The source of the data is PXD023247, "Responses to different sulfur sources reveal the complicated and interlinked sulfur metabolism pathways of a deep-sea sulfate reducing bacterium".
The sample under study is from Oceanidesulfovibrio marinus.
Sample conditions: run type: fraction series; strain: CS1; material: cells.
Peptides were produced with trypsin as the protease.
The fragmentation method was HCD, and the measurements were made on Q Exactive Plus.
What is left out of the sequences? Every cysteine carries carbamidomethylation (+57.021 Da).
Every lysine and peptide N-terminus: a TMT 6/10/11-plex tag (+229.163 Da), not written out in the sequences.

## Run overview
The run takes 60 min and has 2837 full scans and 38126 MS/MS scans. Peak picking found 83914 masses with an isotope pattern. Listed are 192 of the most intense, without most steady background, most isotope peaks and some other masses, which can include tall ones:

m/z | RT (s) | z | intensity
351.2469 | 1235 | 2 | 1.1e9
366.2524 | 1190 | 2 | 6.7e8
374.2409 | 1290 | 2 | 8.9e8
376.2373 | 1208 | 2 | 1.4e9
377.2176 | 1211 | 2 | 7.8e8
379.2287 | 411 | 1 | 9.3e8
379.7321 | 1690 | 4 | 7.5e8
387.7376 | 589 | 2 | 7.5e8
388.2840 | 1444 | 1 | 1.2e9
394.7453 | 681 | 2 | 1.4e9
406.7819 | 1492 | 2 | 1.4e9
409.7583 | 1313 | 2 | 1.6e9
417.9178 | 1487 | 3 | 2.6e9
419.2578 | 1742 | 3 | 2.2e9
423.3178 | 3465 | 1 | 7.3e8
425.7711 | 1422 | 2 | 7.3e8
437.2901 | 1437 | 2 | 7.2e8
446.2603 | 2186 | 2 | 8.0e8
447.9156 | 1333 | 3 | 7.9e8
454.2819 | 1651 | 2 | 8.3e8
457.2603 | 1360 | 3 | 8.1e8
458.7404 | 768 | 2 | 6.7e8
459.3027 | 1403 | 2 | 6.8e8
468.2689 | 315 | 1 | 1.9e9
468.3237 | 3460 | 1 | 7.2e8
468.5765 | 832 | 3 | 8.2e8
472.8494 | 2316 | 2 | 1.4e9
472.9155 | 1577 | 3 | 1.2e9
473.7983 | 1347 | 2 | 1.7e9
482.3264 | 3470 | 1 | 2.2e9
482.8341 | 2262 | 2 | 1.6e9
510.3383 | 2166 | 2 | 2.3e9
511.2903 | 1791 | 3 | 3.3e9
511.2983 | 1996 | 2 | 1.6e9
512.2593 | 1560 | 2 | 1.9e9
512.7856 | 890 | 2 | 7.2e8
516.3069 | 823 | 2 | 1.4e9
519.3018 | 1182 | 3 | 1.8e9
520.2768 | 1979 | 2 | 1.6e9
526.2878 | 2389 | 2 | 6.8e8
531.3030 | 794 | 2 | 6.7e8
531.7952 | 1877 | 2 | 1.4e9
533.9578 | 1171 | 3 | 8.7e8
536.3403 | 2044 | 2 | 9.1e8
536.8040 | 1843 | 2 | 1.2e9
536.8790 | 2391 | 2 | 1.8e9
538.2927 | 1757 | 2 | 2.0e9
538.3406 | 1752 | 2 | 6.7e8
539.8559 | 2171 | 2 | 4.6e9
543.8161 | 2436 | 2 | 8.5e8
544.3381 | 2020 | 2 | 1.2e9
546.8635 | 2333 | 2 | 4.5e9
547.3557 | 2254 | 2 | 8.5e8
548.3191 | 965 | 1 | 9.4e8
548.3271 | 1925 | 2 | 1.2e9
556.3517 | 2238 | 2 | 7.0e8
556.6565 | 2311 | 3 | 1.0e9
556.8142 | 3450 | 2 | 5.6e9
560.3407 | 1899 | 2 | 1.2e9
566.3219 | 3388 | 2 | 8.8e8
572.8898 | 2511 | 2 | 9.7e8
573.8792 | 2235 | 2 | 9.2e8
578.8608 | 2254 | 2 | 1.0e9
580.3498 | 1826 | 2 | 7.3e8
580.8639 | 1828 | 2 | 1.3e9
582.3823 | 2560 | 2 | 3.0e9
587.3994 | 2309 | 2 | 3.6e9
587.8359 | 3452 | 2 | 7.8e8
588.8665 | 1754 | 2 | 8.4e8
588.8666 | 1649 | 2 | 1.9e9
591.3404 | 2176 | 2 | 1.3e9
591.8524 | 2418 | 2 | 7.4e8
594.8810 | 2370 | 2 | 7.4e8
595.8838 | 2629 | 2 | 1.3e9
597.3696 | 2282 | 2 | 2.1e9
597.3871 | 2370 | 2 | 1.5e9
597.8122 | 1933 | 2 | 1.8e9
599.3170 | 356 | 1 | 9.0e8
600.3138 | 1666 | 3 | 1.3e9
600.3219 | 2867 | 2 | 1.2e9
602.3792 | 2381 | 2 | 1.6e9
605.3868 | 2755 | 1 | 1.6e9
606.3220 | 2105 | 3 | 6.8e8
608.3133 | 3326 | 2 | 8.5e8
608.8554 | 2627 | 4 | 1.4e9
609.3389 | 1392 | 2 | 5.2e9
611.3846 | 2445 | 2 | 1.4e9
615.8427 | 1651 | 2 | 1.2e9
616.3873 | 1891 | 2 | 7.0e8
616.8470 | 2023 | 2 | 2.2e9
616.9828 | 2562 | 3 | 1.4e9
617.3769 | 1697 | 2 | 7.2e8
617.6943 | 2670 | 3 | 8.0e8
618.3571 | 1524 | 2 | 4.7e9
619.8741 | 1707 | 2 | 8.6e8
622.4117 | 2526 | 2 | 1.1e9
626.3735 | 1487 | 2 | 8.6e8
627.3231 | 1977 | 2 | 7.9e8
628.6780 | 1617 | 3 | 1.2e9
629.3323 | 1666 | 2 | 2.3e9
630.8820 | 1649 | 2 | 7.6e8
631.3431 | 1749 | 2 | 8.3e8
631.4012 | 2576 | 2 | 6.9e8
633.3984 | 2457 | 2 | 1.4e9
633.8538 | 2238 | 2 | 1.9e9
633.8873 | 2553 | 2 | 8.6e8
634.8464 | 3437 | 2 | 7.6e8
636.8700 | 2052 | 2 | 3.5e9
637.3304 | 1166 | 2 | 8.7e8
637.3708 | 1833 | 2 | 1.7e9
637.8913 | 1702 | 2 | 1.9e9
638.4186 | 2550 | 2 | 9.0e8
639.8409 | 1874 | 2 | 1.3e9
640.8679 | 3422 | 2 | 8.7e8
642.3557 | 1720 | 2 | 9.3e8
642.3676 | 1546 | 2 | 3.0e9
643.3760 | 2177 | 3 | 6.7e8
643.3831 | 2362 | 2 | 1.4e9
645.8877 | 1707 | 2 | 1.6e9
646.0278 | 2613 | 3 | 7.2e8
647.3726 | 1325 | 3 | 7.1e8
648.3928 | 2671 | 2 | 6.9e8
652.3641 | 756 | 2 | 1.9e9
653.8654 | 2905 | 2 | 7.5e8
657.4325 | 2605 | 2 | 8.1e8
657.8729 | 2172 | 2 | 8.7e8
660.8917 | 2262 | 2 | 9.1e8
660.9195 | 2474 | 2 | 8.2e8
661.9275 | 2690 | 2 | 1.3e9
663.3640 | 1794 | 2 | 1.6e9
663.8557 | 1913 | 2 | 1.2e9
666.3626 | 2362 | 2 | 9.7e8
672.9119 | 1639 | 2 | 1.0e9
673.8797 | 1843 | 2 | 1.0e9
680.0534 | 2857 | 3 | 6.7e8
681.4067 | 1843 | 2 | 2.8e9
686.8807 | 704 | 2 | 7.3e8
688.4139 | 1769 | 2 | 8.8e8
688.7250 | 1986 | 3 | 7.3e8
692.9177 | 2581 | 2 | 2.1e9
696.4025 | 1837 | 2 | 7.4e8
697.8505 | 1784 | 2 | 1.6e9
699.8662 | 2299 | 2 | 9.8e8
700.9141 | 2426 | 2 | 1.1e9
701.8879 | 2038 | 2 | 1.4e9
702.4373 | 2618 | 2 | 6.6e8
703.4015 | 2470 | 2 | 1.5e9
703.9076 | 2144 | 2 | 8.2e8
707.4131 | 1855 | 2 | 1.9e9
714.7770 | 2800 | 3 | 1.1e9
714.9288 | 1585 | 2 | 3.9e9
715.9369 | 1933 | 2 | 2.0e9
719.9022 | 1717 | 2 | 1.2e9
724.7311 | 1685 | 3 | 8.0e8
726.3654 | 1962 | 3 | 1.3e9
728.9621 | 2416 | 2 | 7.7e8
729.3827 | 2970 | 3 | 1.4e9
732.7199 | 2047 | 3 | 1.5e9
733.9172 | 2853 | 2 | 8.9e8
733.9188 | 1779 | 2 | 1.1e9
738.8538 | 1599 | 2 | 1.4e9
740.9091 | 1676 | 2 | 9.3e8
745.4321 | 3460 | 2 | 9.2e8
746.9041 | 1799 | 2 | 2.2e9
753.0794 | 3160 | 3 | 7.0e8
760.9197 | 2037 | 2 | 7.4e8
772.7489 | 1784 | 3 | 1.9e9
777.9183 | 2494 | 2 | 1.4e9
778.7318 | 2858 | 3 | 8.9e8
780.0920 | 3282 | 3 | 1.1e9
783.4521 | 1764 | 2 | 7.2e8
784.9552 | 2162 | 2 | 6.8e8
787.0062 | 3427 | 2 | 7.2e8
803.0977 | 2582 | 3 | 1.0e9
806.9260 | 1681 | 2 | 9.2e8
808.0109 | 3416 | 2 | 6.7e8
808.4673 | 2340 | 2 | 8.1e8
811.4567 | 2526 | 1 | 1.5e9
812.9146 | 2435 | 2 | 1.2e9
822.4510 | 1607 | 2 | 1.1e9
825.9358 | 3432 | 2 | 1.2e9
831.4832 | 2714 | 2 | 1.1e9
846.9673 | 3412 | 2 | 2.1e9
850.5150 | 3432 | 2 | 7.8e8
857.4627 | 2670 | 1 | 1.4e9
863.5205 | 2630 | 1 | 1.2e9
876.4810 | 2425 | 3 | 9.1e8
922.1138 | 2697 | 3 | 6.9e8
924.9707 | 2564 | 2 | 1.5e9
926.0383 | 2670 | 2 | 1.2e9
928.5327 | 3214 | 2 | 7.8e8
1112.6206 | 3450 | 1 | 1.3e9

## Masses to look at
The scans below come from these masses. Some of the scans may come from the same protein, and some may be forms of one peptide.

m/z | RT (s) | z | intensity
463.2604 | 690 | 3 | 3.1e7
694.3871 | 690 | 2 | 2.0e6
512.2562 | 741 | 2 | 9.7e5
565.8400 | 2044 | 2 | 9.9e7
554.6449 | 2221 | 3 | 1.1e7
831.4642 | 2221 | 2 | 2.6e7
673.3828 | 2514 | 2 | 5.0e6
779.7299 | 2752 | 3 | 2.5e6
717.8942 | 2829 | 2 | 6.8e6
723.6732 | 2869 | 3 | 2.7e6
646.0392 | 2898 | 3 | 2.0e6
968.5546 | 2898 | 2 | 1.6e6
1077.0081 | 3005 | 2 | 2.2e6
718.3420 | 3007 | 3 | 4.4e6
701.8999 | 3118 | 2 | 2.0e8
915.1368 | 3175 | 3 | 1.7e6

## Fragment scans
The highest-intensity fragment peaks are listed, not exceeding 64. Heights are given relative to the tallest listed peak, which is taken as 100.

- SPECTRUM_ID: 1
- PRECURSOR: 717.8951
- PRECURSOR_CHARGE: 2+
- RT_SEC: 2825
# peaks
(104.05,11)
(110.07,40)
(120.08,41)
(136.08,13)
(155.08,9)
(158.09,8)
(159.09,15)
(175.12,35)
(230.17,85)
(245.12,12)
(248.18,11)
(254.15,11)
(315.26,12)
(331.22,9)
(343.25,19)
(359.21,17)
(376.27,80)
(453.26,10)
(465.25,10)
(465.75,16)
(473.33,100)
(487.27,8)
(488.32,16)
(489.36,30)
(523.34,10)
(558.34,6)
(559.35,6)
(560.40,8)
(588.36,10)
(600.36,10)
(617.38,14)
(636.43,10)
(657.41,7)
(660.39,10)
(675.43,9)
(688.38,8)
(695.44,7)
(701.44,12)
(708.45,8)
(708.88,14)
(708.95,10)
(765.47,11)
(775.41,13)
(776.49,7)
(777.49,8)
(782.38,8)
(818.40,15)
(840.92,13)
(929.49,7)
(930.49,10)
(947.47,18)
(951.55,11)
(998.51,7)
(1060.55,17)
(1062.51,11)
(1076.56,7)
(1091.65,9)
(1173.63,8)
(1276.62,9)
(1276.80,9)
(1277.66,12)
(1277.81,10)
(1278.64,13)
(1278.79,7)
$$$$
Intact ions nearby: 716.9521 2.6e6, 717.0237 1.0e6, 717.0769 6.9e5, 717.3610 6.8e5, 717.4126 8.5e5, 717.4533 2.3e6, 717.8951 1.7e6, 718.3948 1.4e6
Peak assignments: 175.12 = y_1 +R; 488.32 = y_4 +LLS; 1076.56 = y_8; 359.21 = b_1 +E; 487.27 = b_2 +Q; 600.36 = b_3 +L; 947.47 = b_5 +W(+31.99)E; 1060.55 = b_6 +L; 1173.63 = b_7 +L; 158.09 = y_1-NH3; 245.12 = y_2-NH3; 818.40 = y_6-NH3; 331.22 = a_1; 708.88 = prec-H2O 2+; 159.09 = W immonium; 230.17 = tag ion
Plausible peptides:
* EQLW(+31.99)ELLSR (0.90)
Protein: PTS sugar transporter subunit IIA (DQK91_20895, A0A6P1ZDZ3)

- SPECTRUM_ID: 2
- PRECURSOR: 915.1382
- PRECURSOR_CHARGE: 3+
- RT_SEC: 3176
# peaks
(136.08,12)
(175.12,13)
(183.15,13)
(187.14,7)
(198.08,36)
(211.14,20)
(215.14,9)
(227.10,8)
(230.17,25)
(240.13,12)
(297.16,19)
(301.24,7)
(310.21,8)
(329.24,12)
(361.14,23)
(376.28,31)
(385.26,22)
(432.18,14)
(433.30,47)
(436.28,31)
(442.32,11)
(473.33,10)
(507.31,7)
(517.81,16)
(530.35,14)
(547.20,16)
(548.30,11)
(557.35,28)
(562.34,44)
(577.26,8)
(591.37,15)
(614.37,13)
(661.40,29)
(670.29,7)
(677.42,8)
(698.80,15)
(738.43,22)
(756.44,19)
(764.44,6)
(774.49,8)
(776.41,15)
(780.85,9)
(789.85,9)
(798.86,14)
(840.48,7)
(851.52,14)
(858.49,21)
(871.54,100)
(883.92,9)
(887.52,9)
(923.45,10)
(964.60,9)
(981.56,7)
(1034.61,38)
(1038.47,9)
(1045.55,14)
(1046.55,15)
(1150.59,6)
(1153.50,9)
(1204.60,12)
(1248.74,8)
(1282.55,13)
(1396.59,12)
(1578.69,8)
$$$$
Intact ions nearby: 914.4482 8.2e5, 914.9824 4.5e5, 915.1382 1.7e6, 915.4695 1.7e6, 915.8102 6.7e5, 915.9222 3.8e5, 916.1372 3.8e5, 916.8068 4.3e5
Peak assignments: 376.28 = y_1 +K; 433.30 = y_2 +G; 562.34 = y_3 +E; 661.40 = y_4 +V; 774.49 = y_5 +L; 871.54 = y_6 +P; 436.28 = y_6 2+; 1034.61 = y_7 +Y; 517.81 = y_7 2+; 1248.74 = y_9 +TI; 548.30 = b_3 +GFN; 776.41 = b_5 +LD; 923.45 = b_6 +M(+15.99); 1038.47 = b_7 +D; 1153.50 = b_8 +D; 1282.55 = b_9 +E; 1396.59 = b_11 +GG; 1578.69 = b_13-H2O; 183.15 = int(PL-CO); 187.14 = int(TI-CO); 211.14 = int(PL); 215.14 = int(TI); 310.21 = int(PLV); 136.08 = Y immonium; 230.17 = tag ion
Plausible peptides:
* GFNLDM(+15.99)DDEGGVTIYPLVEGK (0.99)
Protein: endopeptidase La (DQK91_03750, A0A6P1ZN64)

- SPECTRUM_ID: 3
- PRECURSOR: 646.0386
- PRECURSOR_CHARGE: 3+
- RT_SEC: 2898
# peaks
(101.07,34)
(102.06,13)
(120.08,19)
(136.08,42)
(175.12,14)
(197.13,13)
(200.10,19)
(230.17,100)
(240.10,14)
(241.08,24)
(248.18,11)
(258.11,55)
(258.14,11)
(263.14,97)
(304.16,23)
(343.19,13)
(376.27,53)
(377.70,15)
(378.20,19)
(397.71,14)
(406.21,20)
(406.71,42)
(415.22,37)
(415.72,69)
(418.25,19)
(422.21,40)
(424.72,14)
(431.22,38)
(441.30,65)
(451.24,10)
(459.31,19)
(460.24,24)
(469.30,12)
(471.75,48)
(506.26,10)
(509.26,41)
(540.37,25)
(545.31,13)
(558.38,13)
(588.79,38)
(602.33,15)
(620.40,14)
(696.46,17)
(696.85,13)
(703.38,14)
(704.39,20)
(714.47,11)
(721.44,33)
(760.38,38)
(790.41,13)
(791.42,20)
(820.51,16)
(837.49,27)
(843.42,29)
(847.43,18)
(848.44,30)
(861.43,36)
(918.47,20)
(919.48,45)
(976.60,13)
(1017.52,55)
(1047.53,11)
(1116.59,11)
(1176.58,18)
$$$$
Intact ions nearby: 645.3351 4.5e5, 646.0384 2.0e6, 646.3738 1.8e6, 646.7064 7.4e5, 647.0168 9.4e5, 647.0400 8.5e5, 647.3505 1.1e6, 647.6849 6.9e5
Peak assignments: 263.14 = y_2 +PF; 620.40 = y_3 +K; 721.44 = y_4 +T; 820.51 = y_5 +V; 976.60 = y_7 +GV; 760.38 = b_5; 861.43 = b_6 +T; 1017.52 = b_8 +VG; 1116.59 = b_9 +V; 837.49 = b_12 2+ +VTK; 843.42 = b_6-H2O; 258.14 = int(TVG); 540.37 = int(VTK-H2O); 558.38 = int(VTK); 102.06 = E immonium; 120.08 = F immonium; 230.17 = tag ion
Plausible peptides:
* ECGALTVGVVTKPF (0.99)
Protein: Cell division protein FtsZ (ftsZ, A0A6P1ZMH0)

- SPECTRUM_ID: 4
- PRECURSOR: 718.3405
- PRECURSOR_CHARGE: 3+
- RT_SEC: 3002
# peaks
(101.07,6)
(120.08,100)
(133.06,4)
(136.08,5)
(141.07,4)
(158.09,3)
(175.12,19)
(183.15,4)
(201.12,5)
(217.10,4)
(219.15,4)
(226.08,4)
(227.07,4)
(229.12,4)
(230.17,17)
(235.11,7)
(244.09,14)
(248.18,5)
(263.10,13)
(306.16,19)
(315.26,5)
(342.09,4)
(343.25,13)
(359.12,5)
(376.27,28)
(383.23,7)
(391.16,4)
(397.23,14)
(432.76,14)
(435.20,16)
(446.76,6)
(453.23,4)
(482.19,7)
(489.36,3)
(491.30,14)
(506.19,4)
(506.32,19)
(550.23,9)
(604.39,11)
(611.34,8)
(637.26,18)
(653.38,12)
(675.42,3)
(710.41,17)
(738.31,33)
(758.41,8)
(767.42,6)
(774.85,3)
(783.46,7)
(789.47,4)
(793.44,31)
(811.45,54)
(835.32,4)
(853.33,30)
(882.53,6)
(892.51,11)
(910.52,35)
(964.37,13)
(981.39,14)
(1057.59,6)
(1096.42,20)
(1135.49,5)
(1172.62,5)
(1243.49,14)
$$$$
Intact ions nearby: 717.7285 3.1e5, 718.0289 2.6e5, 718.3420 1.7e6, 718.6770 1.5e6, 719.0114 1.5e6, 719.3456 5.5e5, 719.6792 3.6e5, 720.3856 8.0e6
Peak assignments: 175.12 = y_1 +R; 306.16 = y_2 +M; 435.20 = y_3 +E; 550.23 = y_4 +D; 637.26 = y_5 +S; 738.31 = y_6 +T; 853.33 = y_7 +D; 981.39 = y_8 +Q; 1096.42 = y_9 +D; 1243.49 = y_10 +F; 343.25 = b_1 +I; 506.32 = b_2 +Y; 653.38 = b_3 +F; 710.41 = b_4 +G; 811.45 = b_5 +T; 910.52 = b_6 +V; 1057.59 = b_7 +F; 1172.62 = b_8 +D; 158.09 = y_1-NH3; 835.32 = y_7-H2O; 964.37 = y_8-NH3; 482.19 = y_8-H2O 2+; 793.44 = b_5-H2O; 892.51 = b_6-H2O; 315.26 = a_1; 783.46 = a_5; 882.53 = a_6; 201.12 = int(TV); 235.11 = int(FD-CO); 244.09 = int(DQ); 263.10 = int(FD); 359.12 = int(DQD); 391.16 = int(FDQ); 506.19 = int(FDQD); 101.07 = Q immonium; 120.08 = F immonium; 136.08 = Y immonium; 230.17 = tag ion
Plausible peptides:
* IYFGTVFDQDTSDEMR (0.99)
Protein: Cell division protein FtsZ (ftsZ, A0A6P1ZMH0)

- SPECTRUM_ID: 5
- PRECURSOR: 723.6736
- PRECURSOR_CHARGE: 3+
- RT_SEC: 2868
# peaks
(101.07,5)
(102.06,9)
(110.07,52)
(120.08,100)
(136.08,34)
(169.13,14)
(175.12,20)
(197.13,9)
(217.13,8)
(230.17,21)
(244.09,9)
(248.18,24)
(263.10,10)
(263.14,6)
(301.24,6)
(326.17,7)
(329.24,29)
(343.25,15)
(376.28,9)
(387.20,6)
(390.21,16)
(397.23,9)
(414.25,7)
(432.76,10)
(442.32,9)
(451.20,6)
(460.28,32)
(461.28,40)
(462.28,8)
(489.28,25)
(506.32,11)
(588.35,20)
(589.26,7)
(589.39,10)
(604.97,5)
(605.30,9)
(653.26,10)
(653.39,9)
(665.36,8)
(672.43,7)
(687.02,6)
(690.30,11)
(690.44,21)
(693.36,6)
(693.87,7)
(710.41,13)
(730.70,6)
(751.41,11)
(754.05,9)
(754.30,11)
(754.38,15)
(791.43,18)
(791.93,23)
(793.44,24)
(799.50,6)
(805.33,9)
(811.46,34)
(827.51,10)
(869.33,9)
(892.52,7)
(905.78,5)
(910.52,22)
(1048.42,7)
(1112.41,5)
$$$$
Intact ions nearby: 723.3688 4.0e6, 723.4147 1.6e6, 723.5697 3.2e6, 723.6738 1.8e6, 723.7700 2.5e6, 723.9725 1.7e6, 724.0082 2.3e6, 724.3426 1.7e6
Compared with scan 4, the neutral mass is about 16.00 Da heavier. Recurring here: that scan's b_1, b_2, b_3, b_4, b_5, b_6 and y_1. Shifted by that mass: scan 4's y_3 to 451.20, y_5 to 653.26, y_6 to 754.30, y_7 to 869.33, y_9 to 1112.41.
Peak assignments: 175.12 = y_1 +R; 451.20 = y_3 +EM(+15.99); 653.26 = y_5 +SD; 754.30 = y_6 +T; 869.33 = y_7 +D; 1112.41 = y_9 +DQ; 343.25 = b_1 +I; 506.32 = b_2 +Y; 653.39 = b_3 +F; 710.41 = b_4 +G; 811.46 = b_5 +T; 910.52 = b_6 +V; 387.20 = y_3-CH4SO; 589.26 = y_5-CH4SO; 690.30 = y_6-CH4SO; 805.33 = y_7-CH4SO; 1048.42 = y_9-CH4SO; 793.44 = b_5-H2O; 892.52 = b_6-H2O; 101.07 = Q immonium; 102.06 = E immonium; 120.08 = F immonium; 136.08 = Y immonium; 230.17 = tag ion
Plausible peptides:
* IYFGTVFDQDTSDEM(+15.99)R (0.99)
Protein: Cell division protein FtsZ (ftsZ, A0A6P1ZMH0)

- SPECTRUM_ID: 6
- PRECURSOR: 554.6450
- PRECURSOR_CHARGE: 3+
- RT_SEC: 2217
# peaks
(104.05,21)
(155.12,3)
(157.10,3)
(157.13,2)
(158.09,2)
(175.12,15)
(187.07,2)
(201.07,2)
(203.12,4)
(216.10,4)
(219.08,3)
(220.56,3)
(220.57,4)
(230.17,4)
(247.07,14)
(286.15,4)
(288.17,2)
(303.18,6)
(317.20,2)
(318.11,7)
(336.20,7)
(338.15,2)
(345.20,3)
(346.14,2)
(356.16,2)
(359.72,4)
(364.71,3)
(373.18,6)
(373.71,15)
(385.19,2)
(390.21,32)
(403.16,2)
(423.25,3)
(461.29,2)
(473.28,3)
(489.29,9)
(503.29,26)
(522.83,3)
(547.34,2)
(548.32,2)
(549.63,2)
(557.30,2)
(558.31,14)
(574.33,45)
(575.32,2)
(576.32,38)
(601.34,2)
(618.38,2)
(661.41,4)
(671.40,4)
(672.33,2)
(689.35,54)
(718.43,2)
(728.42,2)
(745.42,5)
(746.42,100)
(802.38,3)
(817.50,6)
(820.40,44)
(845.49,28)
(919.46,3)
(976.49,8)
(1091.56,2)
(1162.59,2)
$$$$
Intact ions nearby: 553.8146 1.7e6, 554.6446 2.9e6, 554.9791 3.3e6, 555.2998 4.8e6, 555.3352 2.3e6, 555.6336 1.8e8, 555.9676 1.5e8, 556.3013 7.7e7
Peak assignments: 175.12 = y_1 +R; 473.28 = y_4 +ALN; 601.34 = y_5 +Q; 547.34 = b_3 +FVA; 618.38 = b_4 +A; 158.09 = y_1-NH3; 230.17 = tag ion
Plausible peptides:
* FVAANTDIQALNR (0.90)
Protein: Cell division protein FtsZ (ftsZ, A0A6P1ZMH0)
Probably mixed in: STASLGVMDAISQR, 3+, precursor 555.63. Ions: 303.18 = y_2; 390.21 = y_3; 489.29 = b_3; 503.29 = y_4; 574.33 = y_5; 576.32 = b_4; 689.35 = y_6; 746.42 = b_6; 820.40 = y_7; 845.49 = b_7; 919.46 = y_8; 976.49 = y_9; 1091.56 = b_9; 1162.59 = b_10

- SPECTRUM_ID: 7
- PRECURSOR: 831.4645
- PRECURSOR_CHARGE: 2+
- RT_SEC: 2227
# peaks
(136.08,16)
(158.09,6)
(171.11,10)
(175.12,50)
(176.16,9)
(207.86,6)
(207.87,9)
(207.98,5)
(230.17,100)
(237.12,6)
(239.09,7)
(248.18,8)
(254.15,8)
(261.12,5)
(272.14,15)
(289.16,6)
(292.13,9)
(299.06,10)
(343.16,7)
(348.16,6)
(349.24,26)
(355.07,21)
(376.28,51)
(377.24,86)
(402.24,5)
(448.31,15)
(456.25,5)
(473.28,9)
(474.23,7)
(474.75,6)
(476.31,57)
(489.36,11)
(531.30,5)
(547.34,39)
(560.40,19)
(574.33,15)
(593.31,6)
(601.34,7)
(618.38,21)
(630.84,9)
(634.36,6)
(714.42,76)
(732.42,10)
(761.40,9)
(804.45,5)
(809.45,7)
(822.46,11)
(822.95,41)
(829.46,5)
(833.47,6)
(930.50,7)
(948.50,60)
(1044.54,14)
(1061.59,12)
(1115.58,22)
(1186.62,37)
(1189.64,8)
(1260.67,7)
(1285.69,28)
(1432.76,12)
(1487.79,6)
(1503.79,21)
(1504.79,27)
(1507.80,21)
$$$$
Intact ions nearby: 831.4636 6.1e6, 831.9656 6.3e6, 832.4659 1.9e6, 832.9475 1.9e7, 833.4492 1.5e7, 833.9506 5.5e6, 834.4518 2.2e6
Same neutral mass as scan 6, at another charge and at about the same time. The peaks in common include that scan's b_3, b_4, y_1, y_4 and y_5.
Peak assignments: 175.12 = y_1 +R; 289.16 = y_2 +N; 402.24 = y_3 +L; 473.28 = y_4 +A; 601.34 = y_5 +Q; 714.42 = y_6 +I; 829.46 = y_7 +D; 930.50 = y_8 +T; 1044.54 = y_9 +N; 1115.58 = y_10 +A; 1186.62 = y_11 +A; 1285.69 = y_12 +V; 377.24 = b_1 +F; 476.31 = b_2 +V; 547.34 = b_3 +A; 618.38 = b_4 +A; 732.42 = b_5 +N; 833.47 = b_6 +T; 948.50 = b_7 +D; 1061.59 = b_8 +I; 1189.64 = b_9 +Q; 1260.67 = b_10 +A; 158.09 = y_1-NH3; 272.14 = y_2-NH3; 456.25 = y_4-NH3; 349.24 = a_1; 448.31 = a_2; 822.46 = prec-H2O 2+; 822.95 = prec-NH3 2+; 171.11 = int(VA); 230.17 = tag ion
Plausible peptides:
* FVAANTDIQALNR (0.99)
Protein: Cell division protein FtsZ (ftsZ, A0A6P1ZMH0)

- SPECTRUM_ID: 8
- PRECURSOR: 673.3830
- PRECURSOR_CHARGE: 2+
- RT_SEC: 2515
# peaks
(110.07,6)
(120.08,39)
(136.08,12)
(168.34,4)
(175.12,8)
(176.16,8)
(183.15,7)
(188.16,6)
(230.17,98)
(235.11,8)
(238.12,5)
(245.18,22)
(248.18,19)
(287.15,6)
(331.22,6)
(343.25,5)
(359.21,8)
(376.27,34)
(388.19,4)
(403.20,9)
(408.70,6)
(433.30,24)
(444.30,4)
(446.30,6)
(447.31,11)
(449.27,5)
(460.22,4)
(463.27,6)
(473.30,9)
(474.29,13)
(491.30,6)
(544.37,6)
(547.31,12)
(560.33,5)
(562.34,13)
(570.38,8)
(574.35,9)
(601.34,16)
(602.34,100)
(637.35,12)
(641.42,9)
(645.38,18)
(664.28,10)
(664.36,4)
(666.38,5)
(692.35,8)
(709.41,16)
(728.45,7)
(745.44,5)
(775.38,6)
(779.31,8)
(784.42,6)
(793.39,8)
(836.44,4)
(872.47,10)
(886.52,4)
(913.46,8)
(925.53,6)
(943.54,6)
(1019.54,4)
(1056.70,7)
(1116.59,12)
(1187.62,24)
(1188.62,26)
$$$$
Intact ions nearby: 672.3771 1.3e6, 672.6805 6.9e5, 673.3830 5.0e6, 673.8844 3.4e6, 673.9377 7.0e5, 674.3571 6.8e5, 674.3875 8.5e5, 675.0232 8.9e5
Peak assignments: 376.27 = y_1 +K; 433.30 = y_2 +G; 562.34 = y_3 +E; 709.41 = y_4 +F; 872.47 = y_5 +Y; 1019.54 = y_6 +F; 474.29 = b_2 +PF; 637.35 = b_3 +Y; 784.42 = b_4 +F; 913.46 = b_5 +E; 446.30 = a_2; 120.08 = F immonium; 136.08 = Y immonium; 230.17 = tag ion
Plausible peptides:
* PFYFEGK (0.99)
Protein: Cell division protein FtsZ (ftsZ, A0A6P1ZMH0)

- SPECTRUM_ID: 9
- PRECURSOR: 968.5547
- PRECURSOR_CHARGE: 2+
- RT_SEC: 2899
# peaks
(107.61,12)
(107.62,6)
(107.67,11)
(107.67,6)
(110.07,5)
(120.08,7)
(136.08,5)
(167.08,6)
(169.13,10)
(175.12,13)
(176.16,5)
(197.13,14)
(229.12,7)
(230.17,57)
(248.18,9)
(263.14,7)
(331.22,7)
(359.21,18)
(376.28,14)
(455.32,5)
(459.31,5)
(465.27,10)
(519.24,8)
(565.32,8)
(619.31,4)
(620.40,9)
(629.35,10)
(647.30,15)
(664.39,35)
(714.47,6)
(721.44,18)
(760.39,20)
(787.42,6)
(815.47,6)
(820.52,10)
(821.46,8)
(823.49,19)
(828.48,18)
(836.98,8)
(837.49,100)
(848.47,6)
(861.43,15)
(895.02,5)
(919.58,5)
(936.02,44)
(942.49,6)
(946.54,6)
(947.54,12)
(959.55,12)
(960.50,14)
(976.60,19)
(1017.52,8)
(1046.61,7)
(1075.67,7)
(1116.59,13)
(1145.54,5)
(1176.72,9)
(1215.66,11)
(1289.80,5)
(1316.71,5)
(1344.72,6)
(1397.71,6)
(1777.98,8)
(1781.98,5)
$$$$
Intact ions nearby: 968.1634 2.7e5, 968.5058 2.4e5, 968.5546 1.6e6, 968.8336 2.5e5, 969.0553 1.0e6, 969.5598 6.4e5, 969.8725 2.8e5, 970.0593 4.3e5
The same neutral mass as scan 3, in a different charge state and at about the same time. The peaks in common include that scan's b_8, b_9, b_12 2+, y_2, y_3, y_4, y_5 and y_7.
Peak assignments: 263.14 = y_2 +PF; 620.40 = y_3 +K; 721.44 = y_4 +T; 820.52 = y_5 +V; 919.58 = y_6 +V; 976.60 = y_7 +G; 1075.67 = y_8 +V; 1176.72 = y_9 +T; 1289.80 = y_10 +L; 359.21 = b_1 +E; 519.24 = b_2 +C; 647.30 = b_4 +GA; 760.39 = b_5 +L; 861.43 = b_6 +T; 960.50 = b_7 +V; 1017.52 = b_8 +G; 1116.59 = b_9 +V; 1215.66 = b_10 +V; 1316.71 = b_11 +T; 837.49 = b_12 2+ +K; 942.49 = b_7-H2O; 828.48 = b_12-H2O 2+; 331.22 = a_1; 619.31 = a_4; 959.55 = prec-H2O 2+; 455.32 = int(KP); 459.31 = int(TK); 120.08 = F immonium; 230.17 = tag ion
Plausible peptides:
* ECGALTVGVVTKPF (0.99)
Protein: Cell division protein FtsZ (ftsZ, A0A6P1ZMH0)

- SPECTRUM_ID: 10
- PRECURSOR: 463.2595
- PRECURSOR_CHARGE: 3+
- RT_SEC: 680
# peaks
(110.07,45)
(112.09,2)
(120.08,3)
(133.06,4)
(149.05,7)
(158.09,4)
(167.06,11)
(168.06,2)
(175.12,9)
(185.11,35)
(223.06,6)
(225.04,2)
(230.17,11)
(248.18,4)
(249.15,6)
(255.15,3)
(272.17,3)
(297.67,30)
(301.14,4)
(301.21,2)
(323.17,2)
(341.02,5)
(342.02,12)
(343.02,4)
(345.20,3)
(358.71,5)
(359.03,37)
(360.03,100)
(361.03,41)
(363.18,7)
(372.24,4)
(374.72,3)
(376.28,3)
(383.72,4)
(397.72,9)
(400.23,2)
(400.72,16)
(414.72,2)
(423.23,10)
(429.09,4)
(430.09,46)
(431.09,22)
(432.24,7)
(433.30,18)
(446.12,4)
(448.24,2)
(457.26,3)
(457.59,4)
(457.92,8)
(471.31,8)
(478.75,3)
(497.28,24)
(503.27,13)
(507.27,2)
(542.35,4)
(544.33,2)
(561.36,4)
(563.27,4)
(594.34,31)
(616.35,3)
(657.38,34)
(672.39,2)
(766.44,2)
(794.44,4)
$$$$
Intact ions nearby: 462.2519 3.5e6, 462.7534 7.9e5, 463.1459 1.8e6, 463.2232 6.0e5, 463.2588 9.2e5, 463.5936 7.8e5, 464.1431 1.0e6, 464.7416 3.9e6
Peak assignments: 175.12 = y_1 +R; 272.17 = y_2 +P; 400.23 = y_3 +Q; 497.28 = y_4 +P; 249.15 = y_4 2+; 594.34 = y_5 +P; 297.67 = y_5 2+; 301.21 = b_1 +A; 372.24 = b_2 +A; 471.31 = b_3 +V; 542.35 = b_4 +A; 657.38 = b_5 +D; 794.44 = b_6 +H; 397.72 = b_6 2+; 158.09 = y_1-NH3; 255.15 = y_2-NH3; 766.44 = a_6; 457.26 = prec-H2O 3+; 323.17 = int(PPQ); 110.07 = H immonium; 112.09 = R-NH3 immonium; 230.17 = tag ion; 457.59 = prec-H2O 3+ M+1
Plausible peptides:
* AAVADHPPQPR (0.99)
Protein: endopeptidase La (DQK91_03750, A0A6P1ZN64)

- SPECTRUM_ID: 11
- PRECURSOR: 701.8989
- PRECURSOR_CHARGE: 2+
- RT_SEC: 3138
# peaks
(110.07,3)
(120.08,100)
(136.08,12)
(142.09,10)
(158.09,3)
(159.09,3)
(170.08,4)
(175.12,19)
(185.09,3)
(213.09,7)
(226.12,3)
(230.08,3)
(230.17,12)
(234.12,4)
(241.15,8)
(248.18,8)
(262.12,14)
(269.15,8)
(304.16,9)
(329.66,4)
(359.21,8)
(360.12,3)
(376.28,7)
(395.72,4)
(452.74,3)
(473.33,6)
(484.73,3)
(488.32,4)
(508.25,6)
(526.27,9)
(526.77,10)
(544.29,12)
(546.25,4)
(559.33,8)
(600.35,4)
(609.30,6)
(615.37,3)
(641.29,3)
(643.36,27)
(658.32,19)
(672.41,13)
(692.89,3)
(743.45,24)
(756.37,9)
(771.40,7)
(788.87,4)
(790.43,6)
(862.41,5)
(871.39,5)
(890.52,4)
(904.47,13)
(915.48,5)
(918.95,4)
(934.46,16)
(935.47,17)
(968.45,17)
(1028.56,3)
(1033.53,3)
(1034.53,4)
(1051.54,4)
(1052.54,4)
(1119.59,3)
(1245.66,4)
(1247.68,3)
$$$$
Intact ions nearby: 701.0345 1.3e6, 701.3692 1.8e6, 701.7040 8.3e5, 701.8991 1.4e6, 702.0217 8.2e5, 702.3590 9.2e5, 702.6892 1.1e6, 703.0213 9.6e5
Compared with scan 1, this peptide measures about 31.99 Da lighter. Shared peaks include that scan's b_1, b_3, y_1 and y_4. Moved by the same mass: scan 1's b_5 to 915.48, b_6 to 1028.56.
Peak assignments: 175.12 = y_1 +R; 488.32 = y_4 +LLS; 359.21 = b_1 +E; 600.35 = b_3 +QL; 915.48 = b_5 +WE; 1028.56 = b_6 +L; 158.09 = y_1-NH3; 692.89 = prec-H2O 2+; 159.09 = W immonium; 230.17 = tag ion
Plausible peptides:
* EQLWELLSR (0.90)
Protein: PTS sugar transporter subunit IIA (DQK91_20895, A0A6P1ZDZ3)

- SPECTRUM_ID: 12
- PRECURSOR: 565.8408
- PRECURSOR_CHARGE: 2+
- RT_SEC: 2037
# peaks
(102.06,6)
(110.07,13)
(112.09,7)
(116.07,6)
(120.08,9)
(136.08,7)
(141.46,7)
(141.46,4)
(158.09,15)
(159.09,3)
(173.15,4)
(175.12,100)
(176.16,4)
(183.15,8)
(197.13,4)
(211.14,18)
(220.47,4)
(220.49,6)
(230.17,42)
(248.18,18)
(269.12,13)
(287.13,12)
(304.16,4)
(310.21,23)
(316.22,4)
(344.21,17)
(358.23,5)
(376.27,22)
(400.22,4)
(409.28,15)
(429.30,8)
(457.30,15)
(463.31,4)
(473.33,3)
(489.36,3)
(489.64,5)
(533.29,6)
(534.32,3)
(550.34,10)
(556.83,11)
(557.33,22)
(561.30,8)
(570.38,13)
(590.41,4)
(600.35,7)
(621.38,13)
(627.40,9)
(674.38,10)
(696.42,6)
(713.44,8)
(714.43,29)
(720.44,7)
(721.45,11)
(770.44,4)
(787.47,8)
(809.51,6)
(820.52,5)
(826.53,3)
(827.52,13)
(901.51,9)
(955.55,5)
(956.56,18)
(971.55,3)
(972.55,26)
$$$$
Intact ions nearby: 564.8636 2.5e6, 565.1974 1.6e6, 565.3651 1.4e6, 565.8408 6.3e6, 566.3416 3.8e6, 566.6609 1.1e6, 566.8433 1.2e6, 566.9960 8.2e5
Peak assignments: 175.12 = y_1 +R; 304.16 = y_2 +E; 561.30 = y_5 +GSI; 674.38 = y_6 +L; 787.47 = y_7 +L; 344.21 = b_1 +N; 457.30 = b_2 +L; 570.38 = b_3 +L; 627.40 = b_4 +G; 714.43 = b_5 +S; 827.52 = b_6 +I; 956.56 = b_7 +E; 158.09 = y_1-NH3; 287.13 = y_2-NH3; 400.22 = y_3-NH3; 770.44 = y_7-NH3; 696.42 = b_5-H2O; 809.51 = b_6-H2O; 316.22 = a_1; 429.30 = a_2; 556.83 = prec-H2O 2+; 557.33 = prec-NH3 2+; 102.06 = E immonium; 112.09 = R-NH3 immonium; 230.17 = tag ion
Plausible peptides:
* NLLGSIER (0.99)
Protein: endopeptidase La (DQK91_03750, A0A6P1ZN64)

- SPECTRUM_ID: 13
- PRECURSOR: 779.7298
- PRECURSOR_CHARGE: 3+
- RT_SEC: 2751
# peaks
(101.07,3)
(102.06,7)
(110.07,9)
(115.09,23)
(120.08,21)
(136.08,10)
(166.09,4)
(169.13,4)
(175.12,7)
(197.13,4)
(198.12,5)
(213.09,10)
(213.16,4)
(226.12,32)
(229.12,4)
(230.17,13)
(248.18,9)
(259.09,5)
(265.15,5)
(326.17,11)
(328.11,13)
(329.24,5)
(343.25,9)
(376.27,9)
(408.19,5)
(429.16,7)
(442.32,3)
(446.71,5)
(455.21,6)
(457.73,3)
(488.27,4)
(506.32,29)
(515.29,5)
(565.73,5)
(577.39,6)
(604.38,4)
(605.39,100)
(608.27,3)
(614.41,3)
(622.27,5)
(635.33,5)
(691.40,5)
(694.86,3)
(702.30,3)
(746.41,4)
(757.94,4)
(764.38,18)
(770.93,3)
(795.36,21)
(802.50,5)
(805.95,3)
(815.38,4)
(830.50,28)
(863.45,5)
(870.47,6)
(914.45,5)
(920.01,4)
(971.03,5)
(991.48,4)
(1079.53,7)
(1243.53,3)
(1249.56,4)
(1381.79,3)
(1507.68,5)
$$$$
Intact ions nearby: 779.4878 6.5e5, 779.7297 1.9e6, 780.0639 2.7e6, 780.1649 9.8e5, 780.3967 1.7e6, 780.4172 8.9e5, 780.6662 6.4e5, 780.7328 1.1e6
Peak assignments: 166.09 = y_1 +F; 265.15 = y_2 +V; 1079.53 = y_9; 1507.68 = y_13; 343.25 = b_1 +L; 506.32 = b_2 +Y; 605.39 = b_3 +V; 830.50 = b_5 +PQ; 577.39 = a_3; 802.50 = a_5; 169.13 = int(VP-CO); 197.13 = int(VP); 198.12 = int(PQ-CO); 213.09 = int(PD); 213.16 = int(LV); 226.12 = int(PQ); 328.11 = int(PDD); 429.16 = int(PDDT); 702.30 = int(PDNHTH); 101.07 = Q immonium; 110.07 = H immonium; 120.08 = F immonium; 136.08 = Y immonium; 230.17 = tag ion
Plausible peptides:
* LYVPQPDDTPDNHTHLVF (0.90)
Protein: Formamidopyrimidine-DNA glycosylase (mutM, A0ABX6NKI1)

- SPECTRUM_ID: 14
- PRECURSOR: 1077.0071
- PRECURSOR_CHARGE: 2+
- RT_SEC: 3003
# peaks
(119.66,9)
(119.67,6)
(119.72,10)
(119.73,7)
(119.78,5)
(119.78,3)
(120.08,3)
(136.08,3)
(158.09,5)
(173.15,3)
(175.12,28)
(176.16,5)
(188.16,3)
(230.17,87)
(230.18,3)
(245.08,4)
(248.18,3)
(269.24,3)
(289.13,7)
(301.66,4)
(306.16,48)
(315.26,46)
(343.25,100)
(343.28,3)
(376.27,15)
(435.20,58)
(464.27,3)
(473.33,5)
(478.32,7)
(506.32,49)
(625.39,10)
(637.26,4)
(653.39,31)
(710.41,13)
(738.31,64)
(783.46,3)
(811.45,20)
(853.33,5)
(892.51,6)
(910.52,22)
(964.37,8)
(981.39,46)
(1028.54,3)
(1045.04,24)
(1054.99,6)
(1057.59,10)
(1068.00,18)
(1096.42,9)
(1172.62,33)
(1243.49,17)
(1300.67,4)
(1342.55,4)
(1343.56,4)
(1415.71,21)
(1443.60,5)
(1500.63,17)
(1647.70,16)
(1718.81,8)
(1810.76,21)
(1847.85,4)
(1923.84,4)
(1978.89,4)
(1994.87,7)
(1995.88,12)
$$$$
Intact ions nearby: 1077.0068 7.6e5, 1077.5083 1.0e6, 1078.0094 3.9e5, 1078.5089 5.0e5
Same neutral mass as scan 4, at another charge and at about the same time. The peaks in common include scan 4's y_2, y_3, y_5, y_6, y_7, y_8, y_9 and y_10.
Peak assignments: 175.12 = y_1 +R; 306.16 = y_2 +M; 435.20 = y_3 +E; 637.26 = y_5 +SD; 738.31 = y_6 +T; 853.33 = y_7 +D; 981.39 = y_8 +Q; 1096.42 = y_9 +D; 1243.49 = y_10 +F; 1342.55 = y_11 +V; 1443.60 = y_12 +T; 1500.63 = y_13 +G; 1647.70 = y_14 +F; 1810.76 = y_15 +Y; 343.25 = b_1 +I; 506.32 = b_2 +Y; 653.39 = b_3 +F; 710.41 = b_4 +G; 811.45 = b_5 +T; 910.52 = b_6 +V; 1057.59 = b_7 +F; 1172.62 = b_8 +D; 1300.67 = b_9 +Q; 1415.71 = b_10 +D; 1718.81 = b_13 +TSD; 1847.85 = b_14 +E; 1978.89 = b_15 +M; 158.09 = y_1-NH3; 289.13 = y_2-NH3; 964.37 = y_8-NH3; 892.51 = b_6-H2O; 315.26 = a_1; 478.32 = a_2; 625.39 = a_3; 783.46 = a_5; 1068.00 = prec-H2O 2+; 245.08 = int(DE); 120.08 = F immonium; 136.08 = Y immonium; 230.17 = tag ion; 1343.56 = y_11 M+1
Plausible peptides:
* IYFGTVFDQDTSDEMR (0.99)
Protein: Cell division protein FtsZ (ftsZ, A0A6P1ZMH0)

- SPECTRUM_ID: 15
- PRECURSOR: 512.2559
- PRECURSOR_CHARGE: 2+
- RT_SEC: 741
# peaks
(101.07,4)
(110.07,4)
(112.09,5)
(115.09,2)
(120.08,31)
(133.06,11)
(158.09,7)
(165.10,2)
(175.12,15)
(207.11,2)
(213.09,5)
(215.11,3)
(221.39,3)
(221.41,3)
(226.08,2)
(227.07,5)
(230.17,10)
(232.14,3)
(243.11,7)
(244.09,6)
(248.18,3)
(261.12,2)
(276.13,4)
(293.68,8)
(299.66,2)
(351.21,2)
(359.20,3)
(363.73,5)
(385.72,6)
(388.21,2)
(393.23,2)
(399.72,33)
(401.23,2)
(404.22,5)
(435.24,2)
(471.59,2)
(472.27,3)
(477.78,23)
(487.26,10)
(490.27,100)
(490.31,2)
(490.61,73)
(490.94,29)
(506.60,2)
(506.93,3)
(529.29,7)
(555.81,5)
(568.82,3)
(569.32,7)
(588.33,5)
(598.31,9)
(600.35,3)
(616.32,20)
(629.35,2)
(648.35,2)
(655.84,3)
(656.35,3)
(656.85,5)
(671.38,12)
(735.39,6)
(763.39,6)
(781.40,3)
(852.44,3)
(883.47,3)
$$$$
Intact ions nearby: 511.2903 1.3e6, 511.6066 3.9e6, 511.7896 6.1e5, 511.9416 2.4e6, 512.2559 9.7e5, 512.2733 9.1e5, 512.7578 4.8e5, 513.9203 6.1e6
Peak assignments: 133.06 = y_1 +N; 261.12 = y_2 +Q; 401.23 = b_2 +GN; 472.27 = b_3 +A; 529.29 = b_4 +G; 616.32 = b_5 +S; 763.39 = b_6 +F; 243.11 = y_2-H2O; 244.09 = y_2-NH3; 598.31 = b_5-H2O; 588.33 = a_5; 735.39 = a_6; 101.07 = Q immonium; 120.08 = F immonium; 230.17 = tag ion
Plausible peptides:
* GNAGSFQN (0.90)
Protein: Formamidopyrimidine-DNA glycosylase (mutM, A0ABX6NKI1)

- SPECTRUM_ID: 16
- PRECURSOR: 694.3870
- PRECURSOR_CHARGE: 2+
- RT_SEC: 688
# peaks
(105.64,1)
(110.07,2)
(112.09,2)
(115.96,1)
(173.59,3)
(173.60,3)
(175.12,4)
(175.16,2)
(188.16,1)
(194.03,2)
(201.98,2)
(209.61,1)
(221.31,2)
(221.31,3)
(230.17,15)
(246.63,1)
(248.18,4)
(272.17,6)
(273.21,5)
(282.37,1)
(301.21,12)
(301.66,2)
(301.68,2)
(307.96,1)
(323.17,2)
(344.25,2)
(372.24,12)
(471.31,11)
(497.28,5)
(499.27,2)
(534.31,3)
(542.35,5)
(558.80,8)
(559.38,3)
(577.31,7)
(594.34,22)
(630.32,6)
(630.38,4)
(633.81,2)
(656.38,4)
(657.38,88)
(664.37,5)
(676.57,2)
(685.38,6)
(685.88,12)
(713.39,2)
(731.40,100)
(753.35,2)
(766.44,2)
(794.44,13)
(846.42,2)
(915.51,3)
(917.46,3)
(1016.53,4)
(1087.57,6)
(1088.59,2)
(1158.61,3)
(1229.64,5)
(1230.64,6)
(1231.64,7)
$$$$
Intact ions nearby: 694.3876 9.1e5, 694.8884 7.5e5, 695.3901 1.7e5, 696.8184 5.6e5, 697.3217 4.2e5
Same neutral mass as scan 10, in a different charge state and at about the same time. The peaks in common include that scan's b_3, b_4, b_5, b_6, y_1, y_2, y_4 and y_5.
Peak assignments: 175.12 = y_1 +R; 272.17 = y_2 +P; 497.28 = y_4 +PQ; 594.34 = y_5 +P; 731.40 = y_6 +H; 846.42 = y_7 +D; 917.46 = y_8 +A; 1016.53 = y_9 +V; 1087.57 = y_10 +A; 301.21 = b_1 +A; 372.24 = b_2 +A; 471.31 = b_3 +V; 542.35 = b_4 +A; 657.38 = b_5 +D; 794.44 = b_6 +H; 558.80 = b_9 2+ +PPQ; 577.31 = y_5-NH3; 273.21 = a_1; 344.25 = a_2; 766.44 = a_6; 685.38 = prec-H2O 2+; 685.88 = prec-NH3 2+; 323.17 = int(PPQ); 110.07 = H immonium; 112.09 = R-NH3 immonium; 230.17 = tag ion
Plausible peptides:
* AAVADHPPQPR (0.99)
Protein: endopeptidase La (DQK91_03750, A0A6P1ZN64)

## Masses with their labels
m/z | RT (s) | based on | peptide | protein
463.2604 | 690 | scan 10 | AAVADHPPQPR | endopeptidase La (A0A6P1ZN64)
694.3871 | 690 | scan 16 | AAVADHPPQPR | endopeptidase La (A0A6P1ZN64)
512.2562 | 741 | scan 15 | GNAGSFQN | mutM
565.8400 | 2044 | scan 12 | NLLGSIER | endopeptidase La (A0A6P1ZN64)
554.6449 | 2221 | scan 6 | FVAANTDIQALNR | ftsZ
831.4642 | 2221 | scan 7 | FVAANTDIQALNR | ftsZ
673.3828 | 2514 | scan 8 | PFYFEGK | ftsZ
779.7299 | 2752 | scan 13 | LYVPQPDDTPDNHTHLVF | mutM
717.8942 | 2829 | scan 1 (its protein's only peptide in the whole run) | EQLW(+31.99)ELLSR | PTS sugar transporter subunit IIA (A0A6P1ZDZ3) (rests on one peptide)
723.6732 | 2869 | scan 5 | IYFGTVFDQDTSDEM(+15.99)R | ftsZ
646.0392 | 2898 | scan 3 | ECGALTVGVVTKPF | ftsZ
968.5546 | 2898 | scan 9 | ECGALTVGVVTKPF | ftsZ
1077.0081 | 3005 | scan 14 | IYFGTVFDQDTSDEMR | ftsZ
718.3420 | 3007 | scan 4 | IYFGTVFDQDTSDEMR | ftsZ
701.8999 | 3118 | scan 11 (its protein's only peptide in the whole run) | EQLWELLSR | PTS sugar transporter subunit IIA (A0A6P1ZDZ3) (rests on one peptide)
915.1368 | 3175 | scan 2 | GFNLDM(+15.99)DDEGGVTIYPLVEGK | endopeptidase La (A0A6P1ZN64)

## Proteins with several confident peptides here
- Scans 2, 10, 12 and 16: 3 peptides of endopeptidase La (DQK91_03750, A0A6P1ZN64). These scans cover residues 32-42, 170-190 and 343-350 of its 814 residues.
- Scans 3, 4, 5, 6, 7, 8, 9 and 14: 4 peptides of Cell division protein FtsZ (ftsZ, A0A6P1ZMH0). These scans cover residues 40-52, 123-141 and 293-308 of its 434 residues.
- Scans 13 and 15: 2 peptides of Formamidopyrimidine-DNA glycosylase (mutM, A0ABX6NKI1). These scans cover residues 80-97 and 231-238 of its 276 residues.